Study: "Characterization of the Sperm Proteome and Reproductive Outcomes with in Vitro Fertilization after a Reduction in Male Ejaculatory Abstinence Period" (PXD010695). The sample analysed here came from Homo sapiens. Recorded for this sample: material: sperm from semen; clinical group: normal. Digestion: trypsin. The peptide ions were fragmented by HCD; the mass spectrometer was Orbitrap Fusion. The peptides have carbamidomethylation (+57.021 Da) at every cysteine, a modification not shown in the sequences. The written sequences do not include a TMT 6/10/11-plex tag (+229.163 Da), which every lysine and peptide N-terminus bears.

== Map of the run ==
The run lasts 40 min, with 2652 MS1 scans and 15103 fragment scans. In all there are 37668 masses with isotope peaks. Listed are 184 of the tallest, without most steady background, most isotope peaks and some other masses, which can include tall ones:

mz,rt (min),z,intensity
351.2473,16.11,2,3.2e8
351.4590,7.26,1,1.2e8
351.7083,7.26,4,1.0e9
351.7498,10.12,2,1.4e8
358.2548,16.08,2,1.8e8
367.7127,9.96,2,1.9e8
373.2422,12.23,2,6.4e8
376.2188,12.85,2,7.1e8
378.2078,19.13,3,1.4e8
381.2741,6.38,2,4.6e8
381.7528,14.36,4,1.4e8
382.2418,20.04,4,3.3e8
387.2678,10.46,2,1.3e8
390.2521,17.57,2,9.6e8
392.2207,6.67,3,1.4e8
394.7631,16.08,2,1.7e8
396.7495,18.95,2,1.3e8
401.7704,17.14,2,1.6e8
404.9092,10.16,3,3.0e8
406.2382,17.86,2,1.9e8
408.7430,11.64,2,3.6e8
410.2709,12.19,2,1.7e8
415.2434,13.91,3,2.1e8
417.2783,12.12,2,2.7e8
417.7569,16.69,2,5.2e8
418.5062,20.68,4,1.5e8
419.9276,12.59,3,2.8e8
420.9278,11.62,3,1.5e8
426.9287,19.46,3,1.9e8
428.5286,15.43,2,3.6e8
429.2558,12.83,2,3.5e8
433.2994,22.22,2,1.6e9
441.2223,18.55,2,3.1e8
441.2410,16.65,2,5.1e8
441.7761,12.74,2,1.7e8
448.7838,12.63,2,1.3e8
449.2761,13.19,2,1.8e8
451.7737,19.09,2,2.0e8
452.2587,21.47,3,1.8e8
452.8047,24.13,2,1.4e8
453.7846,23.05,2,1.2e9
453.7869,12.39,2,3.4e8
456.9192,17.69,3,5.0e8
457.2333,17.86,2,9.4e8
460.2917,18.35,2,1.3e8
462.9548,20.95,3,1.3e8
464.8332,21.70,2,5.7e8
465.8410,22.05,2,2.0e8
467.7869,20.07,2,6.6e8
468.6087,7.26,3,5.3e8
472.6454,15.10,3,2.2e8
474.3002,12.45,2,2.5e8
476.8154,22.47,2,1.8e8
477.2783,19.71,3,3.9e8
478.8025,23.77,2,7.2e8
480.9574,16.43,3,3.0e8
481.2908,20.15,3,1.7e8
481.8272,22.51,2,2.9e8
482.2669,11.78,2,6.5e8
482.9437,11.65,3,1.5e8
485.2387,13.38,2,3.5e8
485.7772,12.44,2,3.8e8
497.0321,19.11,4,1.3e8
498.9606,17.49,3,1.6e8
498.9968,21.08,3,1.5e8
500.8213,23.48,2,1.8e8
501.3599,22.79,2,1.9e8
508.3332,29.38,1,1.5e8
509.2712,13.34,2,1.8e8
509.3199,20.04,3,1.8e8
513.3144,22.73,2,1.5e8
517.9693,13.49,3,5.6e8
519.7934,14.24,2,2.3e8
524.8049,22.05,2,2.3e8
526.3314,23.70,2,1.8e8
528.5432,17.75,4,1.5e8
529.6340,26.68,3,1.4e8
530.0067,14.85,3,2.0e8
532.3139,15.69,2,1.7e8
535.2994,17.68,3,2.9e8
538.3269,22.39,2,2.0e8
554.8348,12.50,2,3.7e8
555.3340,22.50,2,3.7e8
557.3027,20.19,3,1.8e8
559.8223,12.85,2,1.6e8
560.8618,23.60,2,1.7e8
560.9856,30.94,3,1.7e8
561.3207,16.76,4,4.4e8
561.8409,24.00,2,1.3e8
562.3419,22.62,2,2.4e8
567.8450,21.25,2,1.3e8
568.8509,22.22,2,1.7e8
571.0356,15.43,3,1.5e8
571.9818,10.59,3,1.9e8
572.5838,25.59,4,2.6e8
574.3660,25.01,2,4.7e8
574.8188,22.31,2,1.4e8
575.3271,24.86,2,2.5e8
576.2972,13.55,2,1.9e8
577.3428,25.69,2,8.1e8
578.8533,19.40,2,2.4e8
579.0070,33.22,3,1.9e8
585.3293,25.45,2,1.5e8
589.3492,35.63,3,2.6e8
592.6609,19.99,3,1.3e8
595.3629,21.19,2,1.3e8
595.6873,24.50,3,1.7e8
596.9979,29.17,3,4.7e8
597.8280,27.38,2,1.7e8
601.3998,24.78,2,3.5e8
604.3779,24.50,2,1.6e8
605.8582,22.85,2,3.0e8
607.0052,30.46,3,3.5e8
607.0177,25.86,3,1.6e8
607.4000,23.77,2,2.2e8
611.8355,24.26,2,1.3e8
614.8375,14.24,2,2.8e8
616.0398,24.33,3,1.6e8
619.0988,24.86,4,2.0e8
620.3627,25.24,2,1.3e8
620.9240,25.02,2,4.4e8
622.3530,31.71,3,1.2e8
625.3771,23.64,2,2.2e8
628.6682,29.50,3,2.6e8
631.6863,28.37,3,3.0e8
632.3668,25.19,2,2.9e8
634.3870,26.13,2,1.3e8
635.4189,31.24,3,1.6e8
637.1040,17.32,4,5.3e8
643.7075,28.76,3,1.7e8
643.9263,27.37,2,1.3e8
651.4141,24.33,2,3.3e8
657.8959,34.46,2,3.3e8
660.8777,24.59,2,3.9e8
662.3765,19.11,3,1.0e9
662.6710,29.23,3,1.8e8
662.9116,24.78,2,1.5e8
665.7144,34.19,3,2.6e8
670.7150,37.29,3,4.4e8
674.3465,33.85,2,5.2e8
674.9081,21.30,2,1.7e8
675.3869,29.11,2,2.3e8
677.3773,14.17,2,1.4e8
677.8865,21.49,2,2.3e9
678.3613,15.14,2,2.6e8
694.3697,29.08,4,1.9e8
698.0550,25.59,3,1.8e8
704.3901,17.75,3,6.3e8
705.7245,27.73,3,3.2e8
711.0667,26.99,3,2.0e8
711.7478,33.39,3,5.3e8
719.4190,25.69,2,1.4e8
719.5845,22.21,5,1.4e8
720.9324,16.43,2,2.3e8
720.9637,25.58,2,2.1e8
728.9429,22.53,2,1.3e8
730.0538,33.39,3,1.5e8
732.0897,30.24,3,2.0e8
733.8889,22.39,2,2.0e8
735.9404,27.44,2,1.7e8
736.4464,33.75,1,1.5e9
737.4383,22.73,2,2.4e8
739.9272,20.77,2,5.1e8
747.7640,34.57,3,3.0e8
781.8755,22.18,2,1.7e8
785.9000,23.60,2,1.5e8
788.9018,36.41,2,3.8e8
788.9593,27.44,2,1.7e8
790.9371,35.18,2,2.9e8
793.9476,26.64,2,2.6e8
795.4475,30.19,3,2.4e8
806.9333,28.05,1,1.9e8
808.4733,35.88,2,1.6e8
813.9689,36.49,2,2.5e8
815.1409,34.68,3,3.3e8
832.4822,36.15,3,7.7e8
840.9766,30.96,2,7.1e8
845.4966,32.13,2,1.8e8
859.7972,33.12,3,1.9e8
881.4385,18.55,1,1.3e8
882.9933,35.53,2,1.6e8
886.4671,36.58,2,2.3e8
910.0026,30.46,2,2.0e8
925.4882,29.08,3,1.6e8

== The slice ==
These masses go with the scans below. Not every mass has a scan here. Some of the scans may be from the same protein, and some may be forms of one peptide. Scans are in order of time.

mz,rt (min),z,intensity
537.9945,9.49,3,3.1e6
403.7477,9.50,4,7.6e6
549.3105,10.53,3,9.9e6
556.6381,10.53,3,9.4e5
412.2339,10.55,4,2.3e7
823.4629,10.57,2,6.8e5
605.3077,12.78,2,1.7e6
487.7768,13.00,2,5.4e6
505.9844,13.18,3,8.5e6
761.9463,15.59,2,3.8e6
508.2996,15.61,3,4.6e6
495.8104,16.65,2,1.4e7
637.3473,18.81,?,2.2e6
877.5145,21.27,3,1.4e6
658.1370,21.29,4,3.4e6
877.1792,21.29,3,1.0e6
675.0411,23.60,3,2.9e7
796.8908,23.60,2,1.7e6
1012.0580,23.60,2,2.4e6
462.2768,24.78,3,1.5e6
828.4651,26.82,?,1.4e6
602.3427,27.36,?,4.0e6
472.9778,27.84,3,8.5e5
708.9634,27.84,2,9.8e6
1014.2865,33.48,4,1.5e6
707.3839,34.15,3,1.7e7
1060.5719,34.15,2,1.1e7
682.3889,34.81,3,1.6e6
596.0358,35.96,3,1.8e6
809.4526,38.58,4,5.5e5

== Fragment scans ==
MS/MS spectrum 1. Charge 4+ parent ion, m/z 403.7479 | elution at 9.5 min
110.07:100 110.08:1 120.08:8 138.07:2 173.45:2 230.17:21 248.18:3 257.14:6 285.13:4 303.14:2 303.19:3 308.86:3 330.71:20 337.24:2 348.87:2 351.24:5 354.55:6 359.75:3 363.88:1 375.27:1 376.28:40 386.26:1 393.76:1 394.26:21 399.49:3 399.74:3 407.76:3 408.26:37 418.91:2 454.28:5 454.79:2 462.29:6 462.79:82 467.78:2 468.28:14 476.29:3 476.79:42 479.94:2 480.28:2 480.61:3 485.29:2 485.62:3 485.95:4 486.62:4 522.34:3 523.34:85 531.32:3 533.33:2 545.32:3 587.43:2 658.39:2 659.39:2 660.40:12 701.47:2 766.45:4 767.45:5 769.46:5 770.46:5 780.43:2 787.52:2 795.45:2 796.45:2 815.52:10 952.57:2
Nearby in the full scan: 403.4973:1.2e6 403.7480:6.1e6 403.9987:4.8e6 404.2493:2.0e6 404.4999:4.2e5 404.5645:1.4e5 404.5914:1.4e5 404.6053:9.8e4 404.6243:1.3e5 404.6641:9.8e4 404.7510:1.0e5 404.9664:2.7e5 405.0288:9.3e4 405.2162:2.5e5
Fragment ions: 376.28 is y1, 523.34 is y2, 660.40 is y3, 330.71 is y3 2+, 587.43 is b1, 701.47 is b2, 351.24 is b2 2+, 815.52 is b3, 408.26 is b3 2+, 952.57 is b4, 476.79 is b4 2+, 545.32 is b5 2+, 363.88 is b5 3+, 780.43 is y4-NH3, 468.28 is b4-NH3 2+, 787.52 is a3, 399.49 is p-NH3 4+, 257.14 is int(HF-CO), 285.13 is int(HF), 110.07 is H immonium, 120.08 is F immonium, 230.17 is intact tag, 399.74 is p-NH3 4+ isotope
Putative peptide: KNNHHFK (0.99)
Source protein: Gamma-glutamyl hydrolase (GGH, Q92820)

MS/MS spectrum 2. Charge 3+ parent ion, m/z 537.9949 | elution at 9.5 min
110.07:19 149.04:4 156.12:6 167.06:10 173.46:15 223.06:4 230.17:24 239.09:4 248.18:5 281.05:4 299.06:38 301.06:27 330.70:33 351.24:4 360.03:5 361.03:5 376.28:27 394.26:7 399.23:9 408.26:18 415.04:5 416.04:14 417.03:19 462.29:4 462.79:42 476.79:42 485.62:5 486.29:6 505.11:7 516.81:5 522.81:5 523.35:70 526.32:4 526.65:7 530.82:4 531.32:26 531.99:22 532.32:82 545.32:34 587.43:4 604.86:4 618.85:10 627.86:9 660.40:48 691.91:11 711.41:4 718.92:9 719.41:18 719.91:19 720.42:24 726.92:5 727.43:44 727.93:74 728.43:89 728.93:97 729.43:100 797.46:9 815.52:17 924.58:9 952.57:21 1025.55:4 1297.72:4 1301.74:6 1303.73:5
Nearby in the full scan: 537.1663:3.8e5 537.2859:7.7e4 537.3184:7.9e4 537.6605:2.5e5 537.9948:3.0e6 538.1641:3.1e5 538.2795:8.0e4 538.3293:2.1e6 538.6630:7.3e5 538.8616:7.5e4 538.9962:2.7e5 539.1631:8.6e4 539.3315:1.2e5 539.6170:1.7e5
The same neutral mass as scan 1, at another charge and at about the same time. The peaks in common include scan 1's b3 2+, b4, b4 2+, b5 2+, y1, y2, y3 and y3 2+.
Fragment ions: 376.28 is y1, 523.35 is y2, 660.40 is y3, 330.70 is y3 2+, 797.46 is y4, 399.23 is y4 2+, 1025.55 is y6, 587.43 is b1, 351.24 is b2 2+, 815.52 is b3, 408.26 is b3 2+, 952.57 is b4, 476.79 is b4 2+, 545.32 is b5 2+, 618.85 is b6 2+, 924.58 is a4, 531.99 is p-H2O 3+, 532.32 is p-NH3 3+, 110.07 is H immonium, 230.17 is intact tag
Putative peptide: KNNHHFK (0.99)
Source protein: Gamma-glutamyl hydrolase (GGH, Q92820)

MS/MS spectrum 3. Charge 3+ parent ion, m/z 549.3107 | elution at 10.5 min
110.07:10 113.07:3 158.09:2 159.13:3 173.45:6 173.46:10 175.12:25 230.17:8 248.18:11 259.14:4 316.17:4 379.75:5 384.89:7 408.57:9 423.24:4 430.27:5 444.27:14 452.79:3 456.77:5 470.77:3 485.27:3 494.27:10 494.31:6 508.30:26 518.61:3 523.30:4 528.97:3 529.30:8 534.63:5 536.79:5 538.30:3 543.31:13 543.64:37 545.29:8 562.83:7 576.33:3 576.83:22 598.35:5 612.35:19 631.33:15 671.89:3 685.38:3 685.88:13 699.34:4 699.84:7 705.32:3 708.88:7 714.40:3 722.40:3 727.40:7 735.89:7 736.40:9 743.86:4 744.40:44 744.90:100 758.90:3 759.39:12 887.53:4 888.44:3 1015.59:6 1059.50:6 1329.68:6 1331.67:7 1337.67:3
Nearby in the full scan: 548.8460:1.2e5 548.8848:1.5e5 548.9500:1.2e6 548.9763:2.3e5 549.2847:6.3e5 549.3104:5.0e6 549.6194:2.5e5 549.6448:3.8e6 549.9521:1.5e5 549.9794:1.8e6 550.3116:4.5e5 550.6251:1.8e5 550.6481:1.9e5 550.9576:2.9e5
Fragment ions: 175.12 is y1, 423.24 is y3, 494.27 is y4, 631.33 is y5, 316.17 is y5 2+, 759.39 is y6, 888.44 is y7, 1059.50 is y9, 379.75 is b3 2+, 887.53 is b4, 444.27 is b4 2+, 1015.59 is b5, 508.30 is b5 2+, 576.83 is b6 2+, 612.35 is b7 2+, 685.88 is b8 2+, 158.09 is y1-NH3, 259.14 is y2-NH3, 727.40 is b9-H2O 2+, 543.31 is p-H2O 3+, 543.64 is p-NH3 3+, 110.07 is H immonium, 230.17 is intact tag
Putative peptide: KGNEQHAFTR (0.99)
Source protein: Protein flightless-1 homolog (FLII, Q13045)

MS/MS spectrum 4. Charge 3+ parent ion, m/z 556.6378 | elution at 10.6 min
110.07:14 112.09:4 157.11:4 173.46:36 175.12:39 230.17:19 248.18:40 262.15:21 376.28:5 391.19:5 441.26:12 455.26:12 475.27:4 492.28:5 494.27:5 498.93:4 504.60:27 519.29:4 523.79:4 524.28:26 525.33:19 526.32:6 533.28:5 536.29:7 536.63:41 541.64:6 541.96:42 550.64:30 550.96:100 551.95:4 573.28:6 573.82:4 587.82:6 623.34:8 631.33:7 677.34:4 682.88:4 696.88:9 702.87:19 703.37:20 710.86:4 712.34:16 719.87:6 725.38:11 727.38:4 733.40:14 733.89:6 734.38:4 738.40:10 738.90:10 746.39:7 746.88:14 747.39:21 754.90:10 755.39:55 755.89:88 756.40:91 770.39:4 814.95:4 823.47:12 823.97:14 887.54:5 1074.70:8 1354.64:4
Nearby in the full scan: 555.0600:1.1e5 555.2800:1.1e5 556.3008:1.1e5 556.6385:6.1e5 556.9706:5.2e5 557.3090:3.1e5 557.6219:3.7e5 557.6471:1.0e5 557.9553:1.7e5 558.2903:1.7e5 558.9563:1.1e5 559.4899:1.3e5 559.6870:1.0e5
Compared with scan 3, the neutral mass is about 21.98 Da heavier. Shared peaks include scan 3's y1, y4 and y5. Moved by the same mass, divided by the ion's charge: scan 3's b4 2+ to 455.26, b5 2+ to 519.29, b6 2+ to 587.82, b7 2+ to 623.34, b8 2+ to 696.88.
Fragment ions: 175.12 is y1, 494.27 is y4, 631.33 is y5, 455.26 is b4 2+, 519.29 is b5 2+, 587.82 is b6 2+, 623.34 is b7 2+, 696.88 is b8 2+, 157.11 is y1-H2O, 738.40 is b9-H2O 2+, 550.64 is p-H2O 3+, 550.96 is p-NH3 3+, 110.07 is H immonium, 112.09 is R-NH3 immonium, 230.17 is intact tag, 738.90 is b9-H2O 2+ isotope
Putative peptide: KGNEQHAFTR plus a sodium ion in place of a proton (+21.982 Da), site not determined (0.70)
Source protein: Protein flightless-1 homolog (FLII, Q13045), if the peptide is right

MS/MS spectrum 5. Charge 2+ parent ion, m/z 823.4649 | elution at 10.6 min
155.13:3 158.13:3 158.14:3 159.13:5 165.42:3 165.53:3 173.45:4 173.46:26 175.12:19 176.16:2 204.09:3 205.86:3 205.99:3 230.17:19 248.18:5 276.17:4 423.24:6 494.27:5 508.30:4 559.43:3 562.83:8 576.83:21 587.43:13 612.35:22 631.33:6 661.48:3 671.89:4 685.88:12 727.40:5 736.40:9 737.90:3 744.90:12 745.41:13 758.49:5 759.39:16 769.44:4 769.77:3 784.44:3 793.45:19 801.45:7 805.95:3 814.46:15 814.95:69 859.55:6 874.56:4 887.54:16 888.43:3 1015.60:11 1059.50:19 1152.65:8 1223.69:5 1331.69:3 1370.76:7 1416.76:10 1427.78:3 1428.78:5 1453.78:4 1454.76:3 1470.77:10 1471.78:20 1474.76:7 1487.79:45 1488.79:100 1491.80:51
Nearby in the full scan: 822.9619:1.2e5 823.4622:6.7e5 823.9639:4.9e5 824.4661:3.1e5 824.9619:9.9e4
The same neutral mass as scan 3, at another charge and at about the same time. Recurring here: scan 3's b8 2+, y1, y3, y4, y5, y6, y7 and y9.
Fragment ions: 175.12 is y1, 276.17 is y2, 423.24 is y3, 494.27 is y4, 631.33 is y5, 759.39 is y6, 888.43 is y7, 1059.50 is y9, 587.43 is b1, 758.49 is b3, 887.54 is b4, 1015.60 is b5, 508.30 is b5 2+, 1152.65 is b6, 576.83 is b6 2+, 1223.69 is b7, 612.35 is b7 2+, 1370.76 is b8, 685.88 is b8 2+, 736.40 is b9 2+, 1453.78 is b9-H2O, 727.40 is b9-H2O 2+, 559.43 is a1, 814.46 is p-H2O 2+, 814.95 is p-NH3 2+, 230.17 is intact tag
Putative peptide: KGNEQHAFTR (0.99)
Source protein: Protein flightless-1 homolog (FLII, Q13045)

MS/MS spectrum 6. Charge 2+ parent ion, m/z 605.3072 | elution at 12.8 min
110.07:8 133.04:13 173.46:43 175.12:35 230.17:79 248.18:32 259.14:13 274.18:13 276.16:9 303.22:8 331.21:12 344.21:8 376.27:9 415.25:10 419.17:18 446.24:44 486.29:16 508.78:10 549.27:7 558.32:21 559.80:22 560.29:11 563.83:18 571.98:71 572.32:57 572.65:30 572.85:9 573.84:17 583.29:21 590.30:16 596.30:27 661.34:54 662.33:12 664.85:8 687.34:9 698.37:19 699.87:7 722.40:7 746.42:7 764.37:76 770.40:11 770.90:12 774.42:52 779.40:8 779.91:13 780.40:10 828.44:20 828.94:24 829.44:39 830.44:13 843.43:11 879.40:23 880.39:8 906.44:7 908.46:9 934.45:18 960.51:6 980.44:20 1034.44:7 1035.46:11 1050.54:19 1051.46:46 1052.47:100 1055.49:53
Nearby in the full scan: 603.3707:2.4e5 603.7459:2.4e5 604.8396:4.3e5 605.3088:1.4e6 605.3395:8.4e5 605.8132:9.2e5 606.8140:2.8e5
Fragment ions: 175.12 is y1, 276.16 is y2, 549.27 is y4, 764.37 is y7, 879.40 is y8, 331.21 is b1, 446.24 is b2, 590.30 is b4, 661.34 is b5, 774.42 is b6, 934.45 is b7, 259.14 is y2-NH3, 419.17 is y3-NH3, 303.22 is a1, 596.30 is p-H2O 2+, 133.04 is C(cam) immonium, 230.17 is intact tag
Putative peptide: TN[Deamidated]GSALCTR (0.99)
Source protein: Protein flightless-1 homolog (FLII, Q13045)

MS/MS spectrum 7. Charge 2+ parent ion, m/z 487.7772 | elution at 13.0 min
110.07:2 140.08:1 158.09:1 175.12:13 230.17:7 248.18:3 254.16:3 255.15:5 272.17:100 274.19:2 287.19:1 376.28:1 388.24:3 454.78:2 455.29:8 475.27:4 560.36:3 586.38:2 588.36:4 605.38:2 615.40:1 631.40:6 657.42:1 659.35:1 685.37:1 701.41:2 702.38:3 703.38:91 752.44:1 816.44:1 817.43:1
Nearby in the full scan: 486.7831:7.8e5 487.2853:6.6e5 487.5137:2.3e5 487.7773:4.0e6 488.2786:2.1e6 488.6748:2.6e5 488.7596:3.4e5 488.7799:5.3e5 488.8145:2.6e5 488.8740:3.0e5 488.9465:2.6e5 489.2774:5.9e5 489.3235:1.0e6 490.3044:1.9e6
Fragment ions: 175.12 is y1, 272.17 is y2, 287.19 is b1, 388.24 is b2, 475.27 is b3, 588.36 is b4, 703.38 is b5, 158.09 is y1-NH3, 254.16 is y2-H2O, 255.15 is y2-NH3, 685.37 is b5-H2O, 560.36 is a4, 230.17 is intact tag
Putative peptide: GTSLDPR (0.85)
Source protein: Protein flightless-1 homolog (FLII, Q13045)

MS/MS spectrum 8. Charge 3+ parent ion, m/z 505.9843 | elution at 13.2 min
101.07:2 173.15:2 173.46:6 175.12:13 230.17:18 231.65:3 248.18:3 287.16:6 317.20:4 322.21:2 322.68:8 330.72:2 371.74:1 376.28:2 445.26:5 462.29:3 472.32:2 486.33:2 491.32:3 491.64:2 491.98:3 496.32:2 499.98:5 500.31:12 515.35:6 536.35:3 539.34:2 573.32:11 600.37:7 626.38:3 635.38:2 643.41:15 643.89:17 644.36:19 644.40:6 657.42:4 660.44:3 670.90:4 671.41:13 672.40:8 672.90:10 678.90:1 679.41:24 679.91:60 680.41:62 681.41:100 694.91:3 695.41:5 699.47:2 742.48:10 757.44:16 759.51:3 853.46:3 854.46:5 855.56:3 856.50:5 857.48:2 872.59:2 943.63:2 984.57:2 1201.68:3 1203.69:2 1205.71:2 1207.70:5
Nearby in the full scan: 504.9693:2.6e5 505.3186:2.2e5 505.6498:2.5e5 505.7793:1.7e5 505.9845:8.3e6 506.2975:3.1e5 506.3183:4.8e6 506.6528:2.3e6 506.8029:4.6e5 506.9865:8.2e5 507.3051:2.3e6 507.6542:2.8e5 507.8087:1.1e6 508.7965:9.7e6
Fragment ions: 175.12 is y1, 660.44 is y3, 330.72 is y3 2+, 759.51 is y4, 872.59 is y5, 943.63 is y6, 472.32 is y6 2+, 536.35 is y7 2+, 600.37 is y8 2+, 317.20 is b1, 445.26 is b2, 573.32 is b3, 644.36 is b4, 757.44 is b5, 984.57 is b7, 671.41 is b8 2+, 515.35 is y2-NH3, 643.41 is y3-NH3, 322.21 is y3-NH3 2+, 742.48 is y4-NH3, 371.74 is y4-NH3 2+, 855.56 is y5-NH3, 499.98 is p-H2O 3+, 500.31 is p-NH3 3+, 101.07 is Q immonium, 230.17 is intact tag
Putative peptide: SQQALVQKR (0.99)
Source protein: ATP synthase peripheral stalk subunit b, mitochondrial (ATP5PB, P24539)

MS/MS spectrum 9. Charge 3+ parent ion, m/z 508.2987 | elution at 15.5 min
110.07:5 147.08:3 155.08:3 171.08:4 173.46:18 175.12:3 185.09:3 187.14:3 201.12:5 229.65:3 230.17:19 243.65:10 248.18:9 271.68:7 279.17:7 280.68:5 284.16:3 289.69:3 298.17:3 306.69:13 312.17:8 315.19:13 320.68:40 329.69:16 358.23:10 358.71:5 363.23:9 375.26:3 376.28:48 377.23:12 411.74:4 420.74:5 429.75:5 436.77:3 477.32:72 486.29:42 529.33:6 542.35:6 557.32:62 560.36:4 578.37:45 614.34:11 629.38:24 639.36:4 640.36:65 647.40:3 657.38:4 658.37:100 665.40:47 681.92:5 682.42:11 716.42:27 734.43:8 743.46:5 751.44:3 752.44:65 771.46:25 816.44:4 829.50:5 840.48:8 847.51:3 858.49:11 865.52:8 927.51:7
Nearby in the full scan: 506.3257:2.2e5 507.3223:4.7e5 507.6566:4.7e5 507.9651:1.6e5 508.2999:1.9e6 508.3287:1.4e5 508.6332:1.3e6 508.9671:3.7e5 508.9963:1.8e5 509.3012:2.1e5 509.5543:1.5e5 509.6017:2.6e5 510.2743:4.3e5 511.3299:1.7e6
Fragment ions: 376.28 is y1, 477.32 is y2, 578.37 is y3, 289.69 is y3 2+, 665.40 is y4, 752.44 is y5, 865.52 is y6, 358.23 is b2, 486.29 is b3, 557.32 is b4, 658.37 is b5, 771.46 is b6, 858.49 is b7, 560.36 is y3-H2O, 280.68 is y3-H2O 2+, 647.40 is y4-H2O, 734.43 is y5-H2O, 847.51 is y6-H2O, 640.36 is b5-H2O, 840.48 is b7-H2O, 927.51 is b8-H2O, 529.33 is a4, 743.46 is a6, 201.12 is int(LS), 230.17 is intact tag
Putative peptide: GAQATLSSTTK (0.99)
Source protein: Protein flightless-1 homolog (FLII, Q13045)

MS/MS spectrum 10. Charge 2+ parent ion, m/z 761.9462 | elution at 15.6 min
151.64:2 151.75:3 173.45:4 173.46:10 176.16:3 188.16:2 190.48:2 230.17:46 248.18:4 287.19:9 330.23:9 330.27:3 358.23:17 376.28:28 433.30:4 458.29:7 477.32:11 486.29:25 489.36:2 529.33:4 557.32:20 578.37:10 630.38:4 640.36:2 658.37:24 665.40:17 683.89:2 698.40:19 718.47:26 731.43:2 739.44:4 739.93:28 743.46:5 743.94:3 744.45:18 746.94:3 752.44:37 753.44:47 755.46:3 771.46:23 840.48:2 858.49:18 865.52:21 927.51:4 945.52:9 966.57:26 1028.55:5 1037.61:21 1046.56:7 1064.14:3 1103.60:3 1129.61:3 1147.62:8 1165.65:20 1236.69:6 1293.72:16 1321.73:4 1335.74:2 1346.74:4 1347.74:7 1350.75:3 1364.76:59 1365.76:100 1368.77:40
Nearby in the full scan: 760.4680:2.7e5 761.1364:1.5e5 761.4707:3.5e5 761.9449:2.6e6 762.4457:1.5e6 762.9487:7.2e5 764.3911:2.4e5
Same neutral mass as scan 9, in a different charge state and at about the same time. Shared peaks include that scan's b6, b7, y1, y2, y3, y4, y5 and y6.
Fragment ions: 376.28 is y1, 477.32 is y2, 578.37 is y3, 665.40 is y4, 752.44 is y5, 865.52 is y6, 966.57 is y7, 1037.61 is y8, 1236.69 is y10, 287.19 is b1, 358.23 is b2, 486.29 is b3, 557.32 is b4, 658.37 is b5, 771.46 is b6, 858.49 is b7, 945.52 is b8, 1046.56 is b9, 1147.62 is b10, 640.36 is b5-H2O, 840.48 is b7-H2O, 927.51 is b8-H2O, 1028.55 is b9-H2O, 1129.61 is b10-H2O, 330.23 is a2, 458.29 is a3, 529.33 is a4, 630.38 is a5, 743.46 is a6, 230.17 is intact tag
Putative peptide: GAQATLSSTTK (0.99)
Source protein: Protein flightless-1 homolog (FLII, Q13045)

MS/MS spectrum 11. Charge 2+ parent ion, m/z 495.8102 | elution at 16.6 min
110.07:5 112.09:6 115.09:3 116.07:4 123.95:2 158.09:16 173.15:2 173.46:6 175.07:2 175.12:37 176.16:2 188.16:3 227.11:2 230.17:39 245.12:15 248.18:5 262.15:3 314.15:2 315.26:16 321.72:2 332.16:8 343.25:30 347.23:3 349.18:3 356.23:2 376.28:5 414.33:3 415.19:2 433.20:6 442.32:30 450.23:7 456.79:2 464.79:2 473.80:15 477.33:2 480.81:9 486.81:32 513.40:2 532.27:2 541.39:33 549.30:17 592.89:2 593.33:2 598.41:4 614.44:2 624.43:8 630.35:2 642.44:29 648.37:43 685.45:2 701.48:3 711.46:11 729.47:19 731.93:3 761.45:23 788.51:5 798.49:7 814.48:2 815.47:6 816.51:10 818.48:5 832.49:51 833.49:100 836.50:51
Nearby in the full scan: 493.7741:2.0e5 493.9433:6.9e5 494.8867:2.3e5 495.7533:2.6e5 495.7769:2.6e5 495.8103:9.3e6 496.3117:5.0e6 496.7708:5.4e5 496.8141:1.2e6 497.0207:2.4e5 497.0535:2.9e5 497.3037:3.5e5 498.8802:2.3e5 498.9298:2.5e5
Fragment ions: 175.12 is y1, 262.15 is y2, 349.18 is y3, 450.23 is y4, 549.30 is y5, 648.37 is y6, 343.25 is b1, 442.32 is b2, 541.39 is b3, 642.44 is b4, 729.47 is b5, 816.51 is b6, 158.09 is y1-NH3, 245.12 is y2-NH3, 332.16 is y3-NH3, 433.20 is y4-NH3, 532.27 is y5-NH3, 630.35 is y6-H2O, 624.43 is b4-H2O, 711.46 is b5-H2O, 798.49 is b6-H2O, 315.26 is a1, 414.33 is a2, 513.40 is a3, 614.44 is a4, 701.48 is a5, 788.51 is a6, 486.81 is p-H2O 2+, 175.07 is int(SS), 112.09 is R-NH3 immonium, 230.17 is intact tag
Putative peptide: LVVTSSR (0.99)
Source protein: WD repeat-containing protein 37 (WDR37, Q9Y2I8)

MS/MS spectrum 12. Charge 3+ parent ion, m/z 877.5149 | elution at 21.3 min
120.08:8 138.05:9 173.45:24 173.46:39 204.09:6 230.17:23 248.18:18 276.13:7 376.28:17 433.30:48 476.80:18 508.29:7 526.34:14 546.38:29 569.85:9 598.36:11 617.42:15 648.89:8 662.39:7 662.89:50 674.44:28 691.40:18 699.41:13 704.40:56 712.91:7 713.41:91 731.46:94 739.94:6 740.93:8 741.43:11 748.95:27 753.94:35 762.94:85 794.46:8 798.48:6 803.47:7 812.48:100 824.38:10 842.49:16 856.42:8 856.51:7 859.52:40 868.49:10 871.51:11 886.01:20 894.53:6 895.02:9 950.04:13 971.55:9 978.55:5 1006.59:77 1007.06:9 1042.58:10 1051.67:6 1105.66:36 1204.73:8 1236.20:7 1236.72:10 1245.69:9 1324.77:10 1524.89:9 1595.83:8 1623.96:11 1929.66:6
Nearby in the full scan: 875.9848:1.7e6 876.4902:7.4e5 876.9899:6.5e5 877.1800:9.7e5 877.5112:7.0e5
Fragment ions: 376.28 is y1, 433.30 is y2, 546.38 is y3, 617.42 is y4, 674.44 is y5, 731.46 is y6, 859.52 is y7, 1006.59 is y8, 1105.66 is y9, 1204.73 is y10, 476.80 is b4 2+, 1051.67 is b5, 526.34 is b5 2+, 569.85 is b6 2+, 598.36 is b7 2+, 1324.77 is b8, 662.89 is b8 2+, 713.41 is b9 2+, 1524.89 is b10, 762.94 is b10 2+, 1623.96 is b11, 812.48 is b11 2+, 886.01 is b12 2+, 950.04 is b13 2+, 978.55 is b14 2+, 1007.06 is b15 2+, 1042.58 is b16 2+, 842.49 is y7-NH3, 704.40 is b9-H2O 2+, 753.94 is b10-H2O 2+, 803.47 is b11-H2O 2+, 871.51 is p-NH3 3+, 276.13 is int(FQ), 120.08 is F immonium, 230.17 is intact tag
Putative peptide: VKHEVSGETVVFQGGALGK isolated at M+1 (0.99)
Source protein: Proteasome adapter and scaffold protein ECM29 (ECPAS, Q5VYK3)

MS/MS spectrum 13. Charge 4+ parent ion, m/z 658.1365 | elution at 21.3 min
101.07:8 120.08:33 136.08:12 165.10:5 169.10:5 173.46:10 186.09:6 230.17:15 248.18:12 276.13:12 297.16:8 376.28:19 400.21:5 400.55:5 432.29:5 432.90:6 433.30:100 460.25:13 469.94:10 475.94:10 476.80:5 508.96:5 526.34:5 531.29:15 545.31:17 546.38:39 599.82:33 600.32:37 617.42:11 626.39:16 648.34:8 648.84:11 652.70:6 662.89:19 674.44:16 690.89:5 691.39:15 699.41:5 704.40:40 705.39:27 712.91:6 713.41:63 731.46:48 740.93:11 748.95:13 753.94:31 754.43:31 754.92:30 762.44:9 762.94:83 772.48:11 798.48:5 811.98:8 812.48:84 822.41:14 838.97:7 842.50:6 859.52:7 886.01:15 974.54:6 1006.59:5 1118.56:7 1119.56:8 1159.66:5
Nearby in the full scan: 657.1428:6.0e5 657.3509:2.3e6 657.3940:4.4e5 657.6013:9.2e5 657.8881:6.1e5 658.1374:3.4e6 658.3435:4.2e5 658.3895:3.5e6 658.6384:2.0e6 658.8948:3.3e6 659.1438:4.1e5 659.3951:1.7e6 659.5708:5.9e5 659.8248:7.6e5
Fragment ions: 376.28 is y1, 433.30 is y2, 546.38 is y3, 617.42 is y4, 674.44 is y5, 731.46 is y6, 859.52 is y7, 1006.59 is y8, 476.80 is b4 2+, 526.34 is b5 2+, 662.89 is b8 2+, 713.41 is b9 2+, 475.94 is b9 3+, 762.94 is b10 2+, 508.96 is b10 3+, 812.48 is b11 2+, 886.01 is b12 2+, 652.70 is b14 3+, 842.50 is y7-NH3, 704.40 is b9-H2O 2+, 753.94 is b10-H2O 2+, 754.43 is b10-NH3 2+, 186.09 is int(QG), 276.13 is int(FQ), 101.07 is Q immonium, 120.08 is F immonium, 230.17 is intact tag
Putative peptide: VKHEVSGETVVFQGGALGK (0.99)
Source protein: Proteasome adapter and scaffold protein ECM29 (ECPAS, Q5VYK3)

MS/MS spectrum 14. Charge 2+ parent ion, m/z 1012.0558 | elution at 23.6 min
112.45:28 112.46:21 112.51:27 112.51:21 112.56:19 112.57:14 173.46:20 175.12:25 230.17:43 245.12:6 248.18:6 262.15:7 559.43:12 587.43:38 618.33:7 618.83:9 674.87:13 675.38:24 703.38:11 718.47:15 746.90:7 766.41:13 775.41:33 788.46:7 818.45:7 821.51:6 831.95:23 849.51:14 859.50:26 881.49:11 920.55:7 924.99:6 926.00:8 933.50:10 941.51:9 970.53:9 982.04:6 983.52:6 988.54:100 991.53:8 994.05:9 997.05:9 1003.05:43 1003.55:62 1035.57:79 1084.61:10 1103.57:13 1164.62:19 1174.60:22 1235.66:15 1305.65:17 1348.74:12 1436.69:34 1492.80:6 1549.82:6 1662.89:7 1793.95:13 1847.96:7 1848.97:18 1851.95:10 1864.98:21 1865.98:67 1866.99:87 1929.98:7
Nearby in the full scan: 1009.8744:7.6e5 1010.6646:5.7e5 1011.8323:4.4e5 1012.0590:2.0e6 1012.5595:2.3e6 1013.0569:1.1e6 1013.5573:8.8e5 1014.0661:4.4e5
Fragment ions: 175.12 is y1, 262.15 is y2, 675.38 is y7, 788.46 is y8, 859.50 is y9, 988.54 is y10, 1103.57 is y11, 1174.60 is y12, 1305.65 is y13, 1436.69 is y14, 587.43 is b1, 718.47 is b2, 849.51 is b3, 920.55 is b4, 1035.57 is b5, 1164.62 is b6, 1235.66 is b7, 618.33 is b7 2+, 1348.74 is b8, 674.87 is b8 2+, 703.38 is b9 2+, 1492.80 is b10, 746.90 is b10 2+, 1549.82 is b11, 775.41 is b11 2+, 1662.89 is b12, 831.95 is b12 2+, 881.49 is b13 2+, 924.99 is b14 2+, 245.12 is y2-NH3, 970.53 is y10-H2O, 766.41 is b11-H2O 2+, 559.43 is a1, 821.51 is a3, 1003.05 is p-H2O 2+, 1003.55 is p-NH3 2+, 230.17 is intact tag, 618.83 is b7 2+ isotope
Putative peptide: KMMADEALGSGLVSR (0.99)
Source protein: Delta(3,5)-Delta(2,4)-dienoyl-CoA isomerase, mitochondrial (ECH1, Q13011)

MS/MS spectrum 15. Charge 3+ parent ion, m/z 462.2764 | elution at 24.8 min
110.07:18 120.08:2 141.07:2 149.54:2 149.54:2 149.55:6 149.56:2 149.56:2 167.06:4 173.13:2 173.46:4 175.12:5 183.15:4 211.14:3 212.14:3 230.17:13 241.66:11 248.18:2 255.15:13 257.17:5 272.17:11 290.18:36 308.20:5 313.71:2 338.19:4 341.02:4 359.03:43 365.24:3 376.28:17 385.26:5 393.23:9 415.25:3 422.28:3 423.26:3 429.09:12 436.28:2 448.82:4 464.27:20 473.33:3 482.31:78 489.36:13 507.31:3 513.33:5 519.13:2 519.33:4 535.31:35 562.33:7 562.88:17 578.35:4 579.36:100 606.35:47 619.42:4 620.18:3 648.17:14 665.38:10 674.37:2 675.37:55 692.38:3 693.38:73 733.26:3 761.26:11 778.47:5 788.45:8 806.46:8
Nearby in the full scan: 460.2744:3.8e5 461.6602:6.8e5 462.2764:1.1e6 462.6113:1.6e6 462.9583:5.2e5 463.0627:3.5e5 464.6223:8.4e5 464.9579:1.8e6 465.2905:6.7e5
Fragment ions: 175.12 is y1, 272.17 is y2, 385.26 is y3, 482.31 is y4, 241.66 is y4 2+, 579.36 is y5, 290.18 is y5 2+, 393.23 is b1, 464.27 is b2, 535.31 is b3, 606.35 is b4, 693.38 is b5, 806.46 is b6, 255.15 is y2-NH3, 562.33 is y5-NH3, 675.37 is b5-H2O, 788.45 is b6-H2O, 365.24 is a1, 436.28 is a2, 507.31 is a3, 578.35 is a4, 665.38 is a5, 778.47 is a6, 183.15 is int(LP-CO), 211.14 is int(LP), 308.20 is int(LPP), 230.17 is intact tag
Putative peptide: YAAASLPPLPR (0.99)
Source protein: HCLS1-binding protein 3 (HS1BP3, Q53T59)

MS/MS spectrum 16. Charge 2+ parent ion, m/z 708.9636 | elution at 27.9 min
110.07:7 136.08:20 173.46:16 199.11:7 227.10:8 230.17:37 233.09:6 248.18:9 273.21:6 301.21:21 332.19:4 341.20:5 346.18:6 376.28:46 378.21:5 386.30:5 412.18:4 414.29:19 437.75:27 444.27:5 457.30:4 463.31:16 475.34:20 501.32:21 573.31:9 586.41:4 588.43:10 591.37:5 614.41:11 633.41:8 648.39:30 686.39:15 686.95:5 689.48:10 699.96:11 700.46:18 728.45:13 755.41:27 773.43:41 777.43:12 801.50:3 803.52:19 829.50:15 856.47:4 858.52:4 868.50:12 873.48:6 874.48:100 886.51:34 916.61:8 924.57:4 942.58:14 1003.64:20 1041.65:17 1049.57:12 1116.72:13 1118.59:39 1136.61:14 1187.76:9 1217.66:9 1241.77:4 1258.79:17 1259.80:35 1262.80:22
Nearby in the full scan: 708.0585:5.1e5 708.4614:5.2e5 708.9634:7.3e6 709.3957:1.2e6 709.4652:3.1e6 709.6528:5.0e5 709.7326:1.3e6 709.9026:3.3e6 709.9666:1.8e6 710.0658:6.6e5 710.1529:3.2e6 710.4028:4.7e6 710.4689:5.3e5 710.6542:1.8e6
Fragment ions: 376.28 is y1, 475.34 is y2, 588.43 is y3, 689.48 is y4, 803.52 is y5, 916.61 is y6, 1003.64 is y7, 1116.72 is y8, 301.21 is b1, 414.29 is b2, 501.32 is b3, 614.41 is b4, 728.45 is b5, 829.50 is b6, 942.58 is b7, 1041.65 is b8, 924.57 is b7-H2O, 273.21 is a1, 386.30 is a2, 586.41 is a4, 801.50 is a6, 699.96 is p-H2O 2+, 700.46 is p-NH3 2+, 230.17 is intact tag
Putative peptide: ALSINTLVK (0.99)
Source protein: Proteasome adapter and scaffold protein ECM29 (ECPAS, Q5VYK3)

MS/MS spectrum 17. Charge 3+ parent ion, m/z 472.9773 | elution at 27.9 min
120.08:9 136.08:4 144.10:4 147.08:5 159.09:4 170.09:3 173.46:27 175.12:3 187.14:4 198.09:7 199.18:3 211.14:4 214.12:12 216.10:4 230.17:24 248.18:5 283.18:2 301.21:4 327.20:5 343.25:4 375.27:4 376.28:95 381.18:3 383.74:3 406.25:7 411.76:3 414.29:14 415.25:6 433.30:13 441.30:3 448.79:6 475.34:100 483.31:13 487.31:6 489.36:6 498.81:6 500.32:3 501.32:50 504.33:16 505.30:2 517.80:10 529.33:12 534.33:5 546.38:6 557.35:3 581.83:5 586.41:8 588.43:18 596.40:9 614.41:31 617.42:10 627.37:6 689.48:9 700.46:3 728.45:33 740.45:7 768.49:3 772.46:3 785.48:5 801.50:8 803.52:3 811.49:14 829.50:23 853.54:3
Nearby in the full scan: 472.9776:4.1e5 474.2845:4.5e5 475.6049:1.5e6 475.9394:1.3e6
The same neutral mass as scan 16, at another charge and at about the same time. Recurring here: that scan's b4, b5, b6, y1, y2, y3, y4 and y5.
Fragment ions: 376.28 is y1, 475.34 is y2, 588.43 is y3, 689.48 is y4, 803.52 is y5, 301.21 is b1, 414.29 is b2, 501.32 is b3, 614.41 is b4, 728.45 is b5, 829.50 is b6, 483.31 is b3-H2O, 596.40 is b4-H2O, 811.49 is b6-H2O, 586.41 is a4, 700.46 is a5, 801.50 is a6, 198.09 is int(NT-H2O), 216.10 is int(NT), 230.17 is intact tag
Putative peptide: ALSINTLVK (0.99)
Source protein: Proteasome adapter and scaffold protein ECM29 (ECPAS, Q5VYK3)

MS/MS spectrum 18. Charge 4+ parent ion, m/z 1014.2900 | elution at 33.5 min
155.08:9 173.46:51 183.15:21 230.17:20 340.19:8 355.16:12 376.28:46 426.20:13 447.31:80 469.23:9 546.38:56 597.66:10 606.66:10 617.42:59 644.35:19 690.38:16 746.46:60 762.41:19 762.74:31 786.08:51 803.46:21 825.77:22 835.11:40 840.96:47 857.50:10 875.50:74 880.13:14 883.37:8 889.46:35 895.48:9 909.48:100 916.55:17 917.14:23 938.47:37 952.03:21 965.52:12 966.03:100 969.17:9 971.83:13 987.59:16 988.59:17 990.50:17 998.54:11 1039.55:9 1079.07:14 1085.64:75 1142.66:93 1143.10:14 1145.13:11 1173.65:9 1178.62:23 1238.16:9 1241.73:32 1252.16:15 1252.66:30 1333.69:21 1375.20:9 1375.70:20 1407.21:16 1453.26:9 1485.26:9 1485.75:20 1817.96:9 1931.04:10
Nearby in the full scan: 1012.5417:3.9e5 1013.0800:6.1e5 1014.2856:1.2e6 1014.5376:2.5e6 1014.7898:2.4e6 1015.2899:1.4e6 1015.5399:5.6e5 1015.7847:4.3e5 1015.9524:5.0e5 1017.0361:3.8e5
Fragment ions: none
Putative peptide: unknown

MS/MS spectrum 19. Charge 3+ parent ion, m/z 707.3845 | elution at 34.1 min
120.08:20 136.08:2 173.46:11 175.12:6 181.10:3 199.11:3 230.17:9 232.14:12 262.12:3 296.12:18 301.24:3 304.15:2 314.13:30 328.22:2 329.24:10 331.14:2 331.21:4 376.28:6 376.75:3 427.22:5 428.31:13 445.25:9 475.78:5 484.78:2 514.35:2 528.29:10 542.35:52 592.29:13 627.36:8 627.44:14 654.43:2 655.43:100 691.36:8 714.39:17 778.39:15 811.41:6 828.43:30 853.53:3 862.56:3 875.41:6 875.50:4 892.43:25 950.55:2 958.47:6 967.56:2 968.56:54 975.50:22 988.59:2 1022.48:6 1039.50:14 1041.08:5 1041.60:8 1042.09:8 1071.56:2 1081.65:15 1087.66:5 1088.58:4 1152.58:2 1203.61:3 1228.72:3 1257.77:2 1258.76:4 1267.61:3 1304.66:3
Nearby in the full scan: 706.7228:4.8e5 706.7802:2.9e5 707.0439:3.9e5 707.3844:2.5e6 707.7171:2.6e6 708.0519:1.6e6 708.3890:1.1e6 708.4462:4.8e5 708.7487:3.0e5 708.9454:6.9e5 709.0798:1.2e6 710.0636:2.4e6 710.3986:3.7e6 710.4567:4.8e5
Fragment ions: 175.12 is y1, 232.14 is y2, 331.21 is y3, 445.25 is y4, 592.29 is y5, 691.36 is y6, 778.39 is y7, 892.43 is y8, 1039.50 is y9, 1152.58 is y10, 1267.61 is y11, 329.24 is b1, 428.31 is b2, 542.35 is b3, 655.43 is b4, 853.53 is b6, 968.56 is b7, 1081.65 is b8, 1228.72 is b9, 528.29 is y5-CH4SO, 627.36 is y6-CH4SO, 714.39 is y7-CH4SO, 828.43 is y8-CH4SO, 875.41 is y8-NH3, 975.50 is y9-CH4SO, 1022.48 is y9-NH3, 1088.58 is y10-CH4SO, 1203.61 is y11-CH4SO, 1304.66 is y12-CH4SO, 950.55 is b7-H2O, 301.24 is a1, 514.35 is a3, 627.44 is a4, 181.10 is int(PT-H2O), 199.11 is int(PT), 262.12 is int(FN), 296.12 is int(PTD-H2O), 314.13 is int(PTD), 427.22 is int(LPTD), 120.08 is F immonium, 230.17 is intact tag
Putative peptide: VVNLPTDLFNSVM[Oxidation]NVGR (0.99)
Source protein: Ropporin-1B (ROPN1B, Q9BZX4) (or a close relative)

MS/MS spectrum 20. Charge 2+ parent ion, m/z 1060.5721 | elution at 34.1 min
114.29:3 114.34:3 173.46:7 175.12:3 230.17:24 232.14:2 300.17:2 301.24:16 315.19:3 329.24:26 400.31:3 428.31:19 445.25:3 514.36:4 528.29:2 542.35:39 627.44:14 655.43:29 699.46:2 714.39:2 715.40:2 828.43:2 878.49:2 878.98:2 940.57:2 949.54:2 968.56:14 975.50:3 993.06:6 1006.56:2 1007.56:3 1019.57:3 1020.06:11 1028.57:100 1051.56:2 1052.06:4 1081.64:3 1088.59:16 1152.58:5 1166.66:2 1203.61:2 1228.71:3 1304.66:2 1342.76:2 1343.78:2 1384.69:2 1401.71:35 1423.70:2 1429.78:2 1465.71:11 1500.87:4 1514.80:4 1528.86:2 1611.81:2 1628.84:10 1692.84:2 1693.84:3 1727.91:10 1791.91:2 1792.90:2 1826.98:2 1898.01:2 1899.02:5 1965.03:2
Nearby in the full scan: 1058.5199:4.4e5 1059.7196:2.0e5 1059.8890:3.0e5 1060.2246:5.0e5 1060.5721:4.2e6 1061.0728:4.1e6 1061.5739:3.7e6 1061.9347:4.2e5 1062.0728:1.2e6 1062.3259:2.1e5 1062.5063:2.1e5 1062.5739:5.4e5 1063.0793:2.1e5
Same neutral mass as scan 19, at another charge and at about the same time. The peaks in common include scan 19's b4, b7, b8, b9, y1, y2, y4 and y10.
Fragment ions: 175.12 is y1, 232.14 is y2, 445.25 is y4, 1152.58 is y10, 1465.71 is y13, 1692.84 is y15, 1791.91 is y16, 329.24 is b1, 428.31 is b2, 542.35 is b3, 655.43 is b4, 968.56 is b7, 1081.64 is b8, 1228.71 is b9, 1342.76 is b10, 1429.78 is b11, 1528.86 is b12, 528.29 is y5-CH4SO, 714.39 is y7-CH4SO, 828.43 is y8-CH4SO, 975.50 is y9-CH4SO, 1088.59 is y10-CH4SO, 1203.61 is y11-CH4SO, 1304.66 is y12-CH4SO, 1401.71 is y13-CH4SO, 1514.80 is y14-CH4SO, 1628.84 is y15-CH4SO, 1727.91 is y16-CH4SO, 301.24 is a1, 400.31 is a2, 514.36 is a3, 627.44 is a4, 940.57 is a7, 1500.87 is a12, 1028.57 is p-CH4SO 2+, 1051.56 is p-H2O 2+, 1052.06 is p-NH3 2+, 230.17 is intact tag, 1693.84 is y15 isotope
Putative peptide: VVNLPTDLFNSVM[Oxidation]NVGR (0.99)
Source protein: Ropporin-1B (ROPN1B, Q9BZX4) (or a close relative)

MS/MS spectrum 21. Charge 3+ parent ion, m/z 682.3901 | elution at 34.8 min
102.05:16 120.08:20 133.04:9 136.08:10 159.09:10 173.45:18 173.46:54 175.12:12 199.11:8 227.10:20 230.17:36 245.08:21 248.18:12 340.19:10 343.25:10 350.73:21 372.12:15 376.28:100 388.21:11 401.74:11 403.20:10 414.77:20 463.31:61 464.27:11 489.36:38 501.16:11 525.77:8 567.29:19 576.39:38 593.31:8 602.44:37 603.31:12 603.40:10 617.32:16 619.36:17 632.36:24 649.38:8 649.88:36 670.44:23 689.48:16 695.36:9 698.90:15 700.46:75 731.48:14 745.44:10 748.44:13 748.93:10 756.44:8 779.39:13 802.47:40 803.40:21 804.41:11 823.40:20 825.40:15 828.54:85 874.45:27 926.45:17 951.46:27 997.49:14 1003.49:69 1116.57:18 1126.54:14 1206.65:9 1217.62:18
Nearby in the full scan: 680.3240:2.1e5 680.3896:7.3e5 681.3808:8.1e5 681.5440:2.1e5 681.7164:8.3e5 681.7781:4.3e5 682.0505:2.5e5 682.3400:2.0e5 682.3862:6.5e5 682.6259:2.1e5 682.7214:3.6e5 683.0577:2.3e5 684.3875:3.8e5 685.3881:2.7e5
Fragment ions: 376.28 is y1, 489.36 is y2, 602.44 is y3, 731.48 is y4, 828.54 is y5, 414.77 is y5 2+, 343.25 is b1, 617.32 is b3, 803.40 is b4, 874.45 is b5, 1003.49 is b6, 1116.57 is b7, 1217.62 is b8, 340.19 is int(PEL), 102.05 is E immonium, 133.04 is C(cam) immonium, 159.09 is W immonium, 230.17 is intact tag
Putative peptide: LCNWAELTPELLK (0.99)
Source protein: Ropporin-1B (ROPN1B, Q9BZX4)

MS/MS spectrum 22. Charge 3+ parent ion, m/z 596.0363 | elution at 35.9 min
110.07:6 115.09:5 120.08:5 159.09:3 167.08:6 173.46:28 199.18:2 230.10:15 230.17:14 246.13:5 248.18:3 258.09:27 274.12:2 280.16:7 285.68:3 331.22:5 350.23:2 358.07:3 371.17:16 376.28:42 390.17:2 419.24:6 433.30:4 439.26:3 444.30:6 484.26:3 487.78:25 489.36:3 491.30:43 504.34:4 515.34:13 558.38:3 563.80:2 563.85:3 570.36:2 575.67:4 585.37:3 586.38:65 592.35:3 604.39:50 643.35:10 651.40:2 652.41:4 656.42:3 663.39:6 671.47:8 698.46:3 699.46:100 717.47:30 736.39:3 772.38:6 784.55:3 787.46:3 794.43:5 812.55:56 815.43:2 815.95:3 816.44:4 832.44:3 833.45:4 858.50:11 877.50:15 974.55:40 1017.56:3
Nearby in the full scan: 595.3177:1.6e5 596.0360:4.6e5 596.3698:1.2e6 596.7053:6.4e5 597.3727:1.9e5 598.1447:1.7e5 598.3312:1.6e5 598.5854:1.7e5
Fragment ions: 376.28 is y1, 491.30 is y2, 604.39 is y3, 717.47 is y4, 877.50 is y5, 439.26 is y5 2+, 974.55 is y6, 487.78 is y6 2+, 331.22 is b1, 444.30 is b2, 515.34 is b3, 586.38 is b4, 699.46 is b5, 812.55 is b6, 350.23 is y4-H2O 2+, 592.35 is y8-NH3 2+, 663.39 is y10-NH3 2+, 558.38 is a4, 671.47 is a5, 784.55 is a6, 230.10 is int(PC-CO), 246.13 is int(CL-CO), 258.09 is int(PC), 274.12 is int(CL), 371.17 is int(LPC), 484.26 is int(LLPC), 230.17 is intact tag
Putative peptide: TIAALLPCLLDK (0.99)
Source protein: Proteasome adapter and scaffold protein ECM29 (ECPAS, Q5VYK3)

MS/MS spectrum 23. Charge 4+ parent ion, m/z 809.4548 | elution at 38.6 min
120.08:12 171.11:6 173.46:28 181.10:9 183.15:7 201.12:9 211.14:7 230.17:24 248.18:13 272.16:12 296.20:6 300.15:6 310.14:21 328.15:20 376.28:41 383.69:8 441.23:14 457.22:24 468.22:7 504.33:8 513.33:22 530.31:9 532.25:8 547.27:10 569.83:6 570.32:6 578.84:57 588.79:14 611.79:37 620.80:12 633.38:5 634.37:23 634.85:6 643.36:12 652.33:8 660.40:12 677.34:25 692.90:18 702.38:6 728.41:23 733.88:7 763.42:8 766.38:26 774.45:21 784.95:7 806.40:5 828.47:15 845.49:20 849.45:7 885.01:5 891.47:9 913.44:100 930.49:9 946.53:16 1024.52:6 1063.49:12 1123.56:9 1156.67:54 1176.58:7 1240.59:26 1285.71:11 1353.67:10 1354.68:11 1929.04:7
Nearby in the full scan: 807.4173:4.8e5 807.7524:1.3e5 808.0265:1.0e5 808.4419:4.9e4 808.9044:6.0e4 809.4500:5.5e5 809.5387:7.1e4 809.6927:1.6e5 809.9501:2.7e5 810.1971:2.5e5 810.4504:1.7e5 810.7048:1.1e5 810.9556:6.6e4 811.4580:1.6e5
Fragment ions: 376.28 is y1, 513.33 is y2, 660.40 is y3, 774.45 is y4, 845.49 is y5, 946.53 is y6, 530.31 is y7 2+, 1156.67 is y8, 578.84 is y8 2+, 1285.71 is y9, 643.36 is y9 2+, 692.90 is y10 2+, 728.41 is y11 2+, 784.95 is y12 2+, 828.47 is y13 2+, 885.01 is y14 2+, 652.33 is b3, 766.38 is b4, 913.44 is b5, 1240.59 is b8, 1353.67 is b9, 569.83 is y8-H2O 2+, 570.32 is y8-NH3 2+, 702.38 is b4-CH4SO, 849.45 is b5-CH4SO, 171.11 is int(AV), 183.15 is int(PL-CO), 201.12 is int(LS), 211.14 is int(PL), 272.16 is int(SLA), 300.15 is int(AVE), 310.14 is int(PTE-H2O), 328.15 is int(PTE), 441.23 is int(PTEL), 120.08 is F immonium, 230.17 is intact tag, 1354.68 is b9 isotope
Putative peptide: M[Oxidation]FQNFPTELLLSLAVEPLTANFHK (0.90)
Source protein: Gamma-glutamyl hydrolase (GGH, Q92820)

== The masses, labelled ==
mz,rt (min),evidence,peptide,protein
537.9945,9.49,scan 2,KNNHHFK,GGH
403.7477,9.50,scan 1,KNNHHFK,GGH
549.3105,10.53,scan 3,KGNEQHAFTR,FLII
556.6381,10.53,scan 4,KGNEQHAFTR + a sodium ion in place of a proton (+21.982 Da) (site open) (uncertain),"FLII, if the peptide is right"
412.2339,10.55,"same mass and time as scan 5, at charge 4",KGNEQHAFTR,FLII
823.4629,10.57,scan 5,KGNEQHAFTR,FLII
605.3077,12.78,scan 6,TN[Deamidated]GSALCTR,FLII
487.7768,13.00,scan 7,GTSLDPR,FLII
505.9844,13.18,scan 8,SQQALVQKR,ATP5PB
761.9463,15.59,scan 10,GAQATLSSTTK,FLII
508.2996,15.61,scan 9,GAQATLSSTTK,FLII
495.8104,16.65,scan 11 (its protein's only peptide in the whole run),LVVTSSR,WDR37 (rests on one peptide)
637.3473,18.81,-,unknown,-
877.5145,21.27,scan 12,VKHEVSGETVVFQGGALGK isolated at M+1,ECPAS
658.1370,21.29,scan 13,VKHEVSGETVVFQGGALGK,ECPAS
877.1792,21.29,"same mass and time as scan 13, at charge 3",VKHEVSGETVVFQGGALGK,ECPAS
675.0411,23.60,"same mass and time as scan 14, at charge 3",KMMADEALGSGLVSR,ECH1
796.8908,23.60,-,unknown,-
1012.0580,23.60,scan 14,KMMADEALGSGLVSR,ECH1
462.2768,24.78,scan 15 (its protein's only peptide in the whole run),YAAASLPPLPR,HS1BP3 (rests on one peptide)
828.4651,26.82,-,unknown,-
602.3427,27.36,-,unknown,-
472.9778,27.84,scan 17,ALSINTLVK,ECPAS
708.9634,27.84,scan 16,ALSINTLVK,ECPAS
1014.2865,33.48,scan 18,unknown,-
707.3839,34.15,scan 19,VVNLPTDLFNSVM[Oxidation]NVGR,ROPN1B (or a close relative)
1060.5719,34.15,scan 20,VVNLPTDLFNSVM[Oxidation]NVGR,ROPN1B (or a close relative)
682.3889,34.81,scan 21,LCNWAELTPELLK,ROPN1B
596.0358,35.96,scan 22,TIAALLPCLLDK,ECPAS
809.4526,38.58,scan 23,M[Oxidation]FQNFPTELLLSLAVEPLTANFHK,GGH

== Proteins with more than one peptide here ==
- Scans 1, 2 and 23: 2 peptides of Gamma-glutamyl hydrolase (GGH, Q92820). These scans cover residues 173-196 and 281-287 of its 318 residues.
- Scans 3, 5, 6, 7, 9 and 10: 4 peptides of Protein flightless-1 homolog (FLII, Q13045). These scans cover residues 639-645, 661-671, 1061-1069 and 1247-1256 of its 1269 residues. Scan 4 may belong here too.
- Scans 12, 13, 16, 17 and 22: 3 peptides of Proteasome adapter and scaffold protein ECM29 (ECPAS, Q5VYK3). These scans cover residues 1038-1056, 1250-1261 and 1272-1280 of its 1845 residues.
- Scans 19, 20 and 21: 2 peptides of Ropporin-1B (ROPN1B, Q9BZX4). These scans cover residues 61-73 and 96-112 of its 212 residues. 1 of the peptides could also come from a close relative.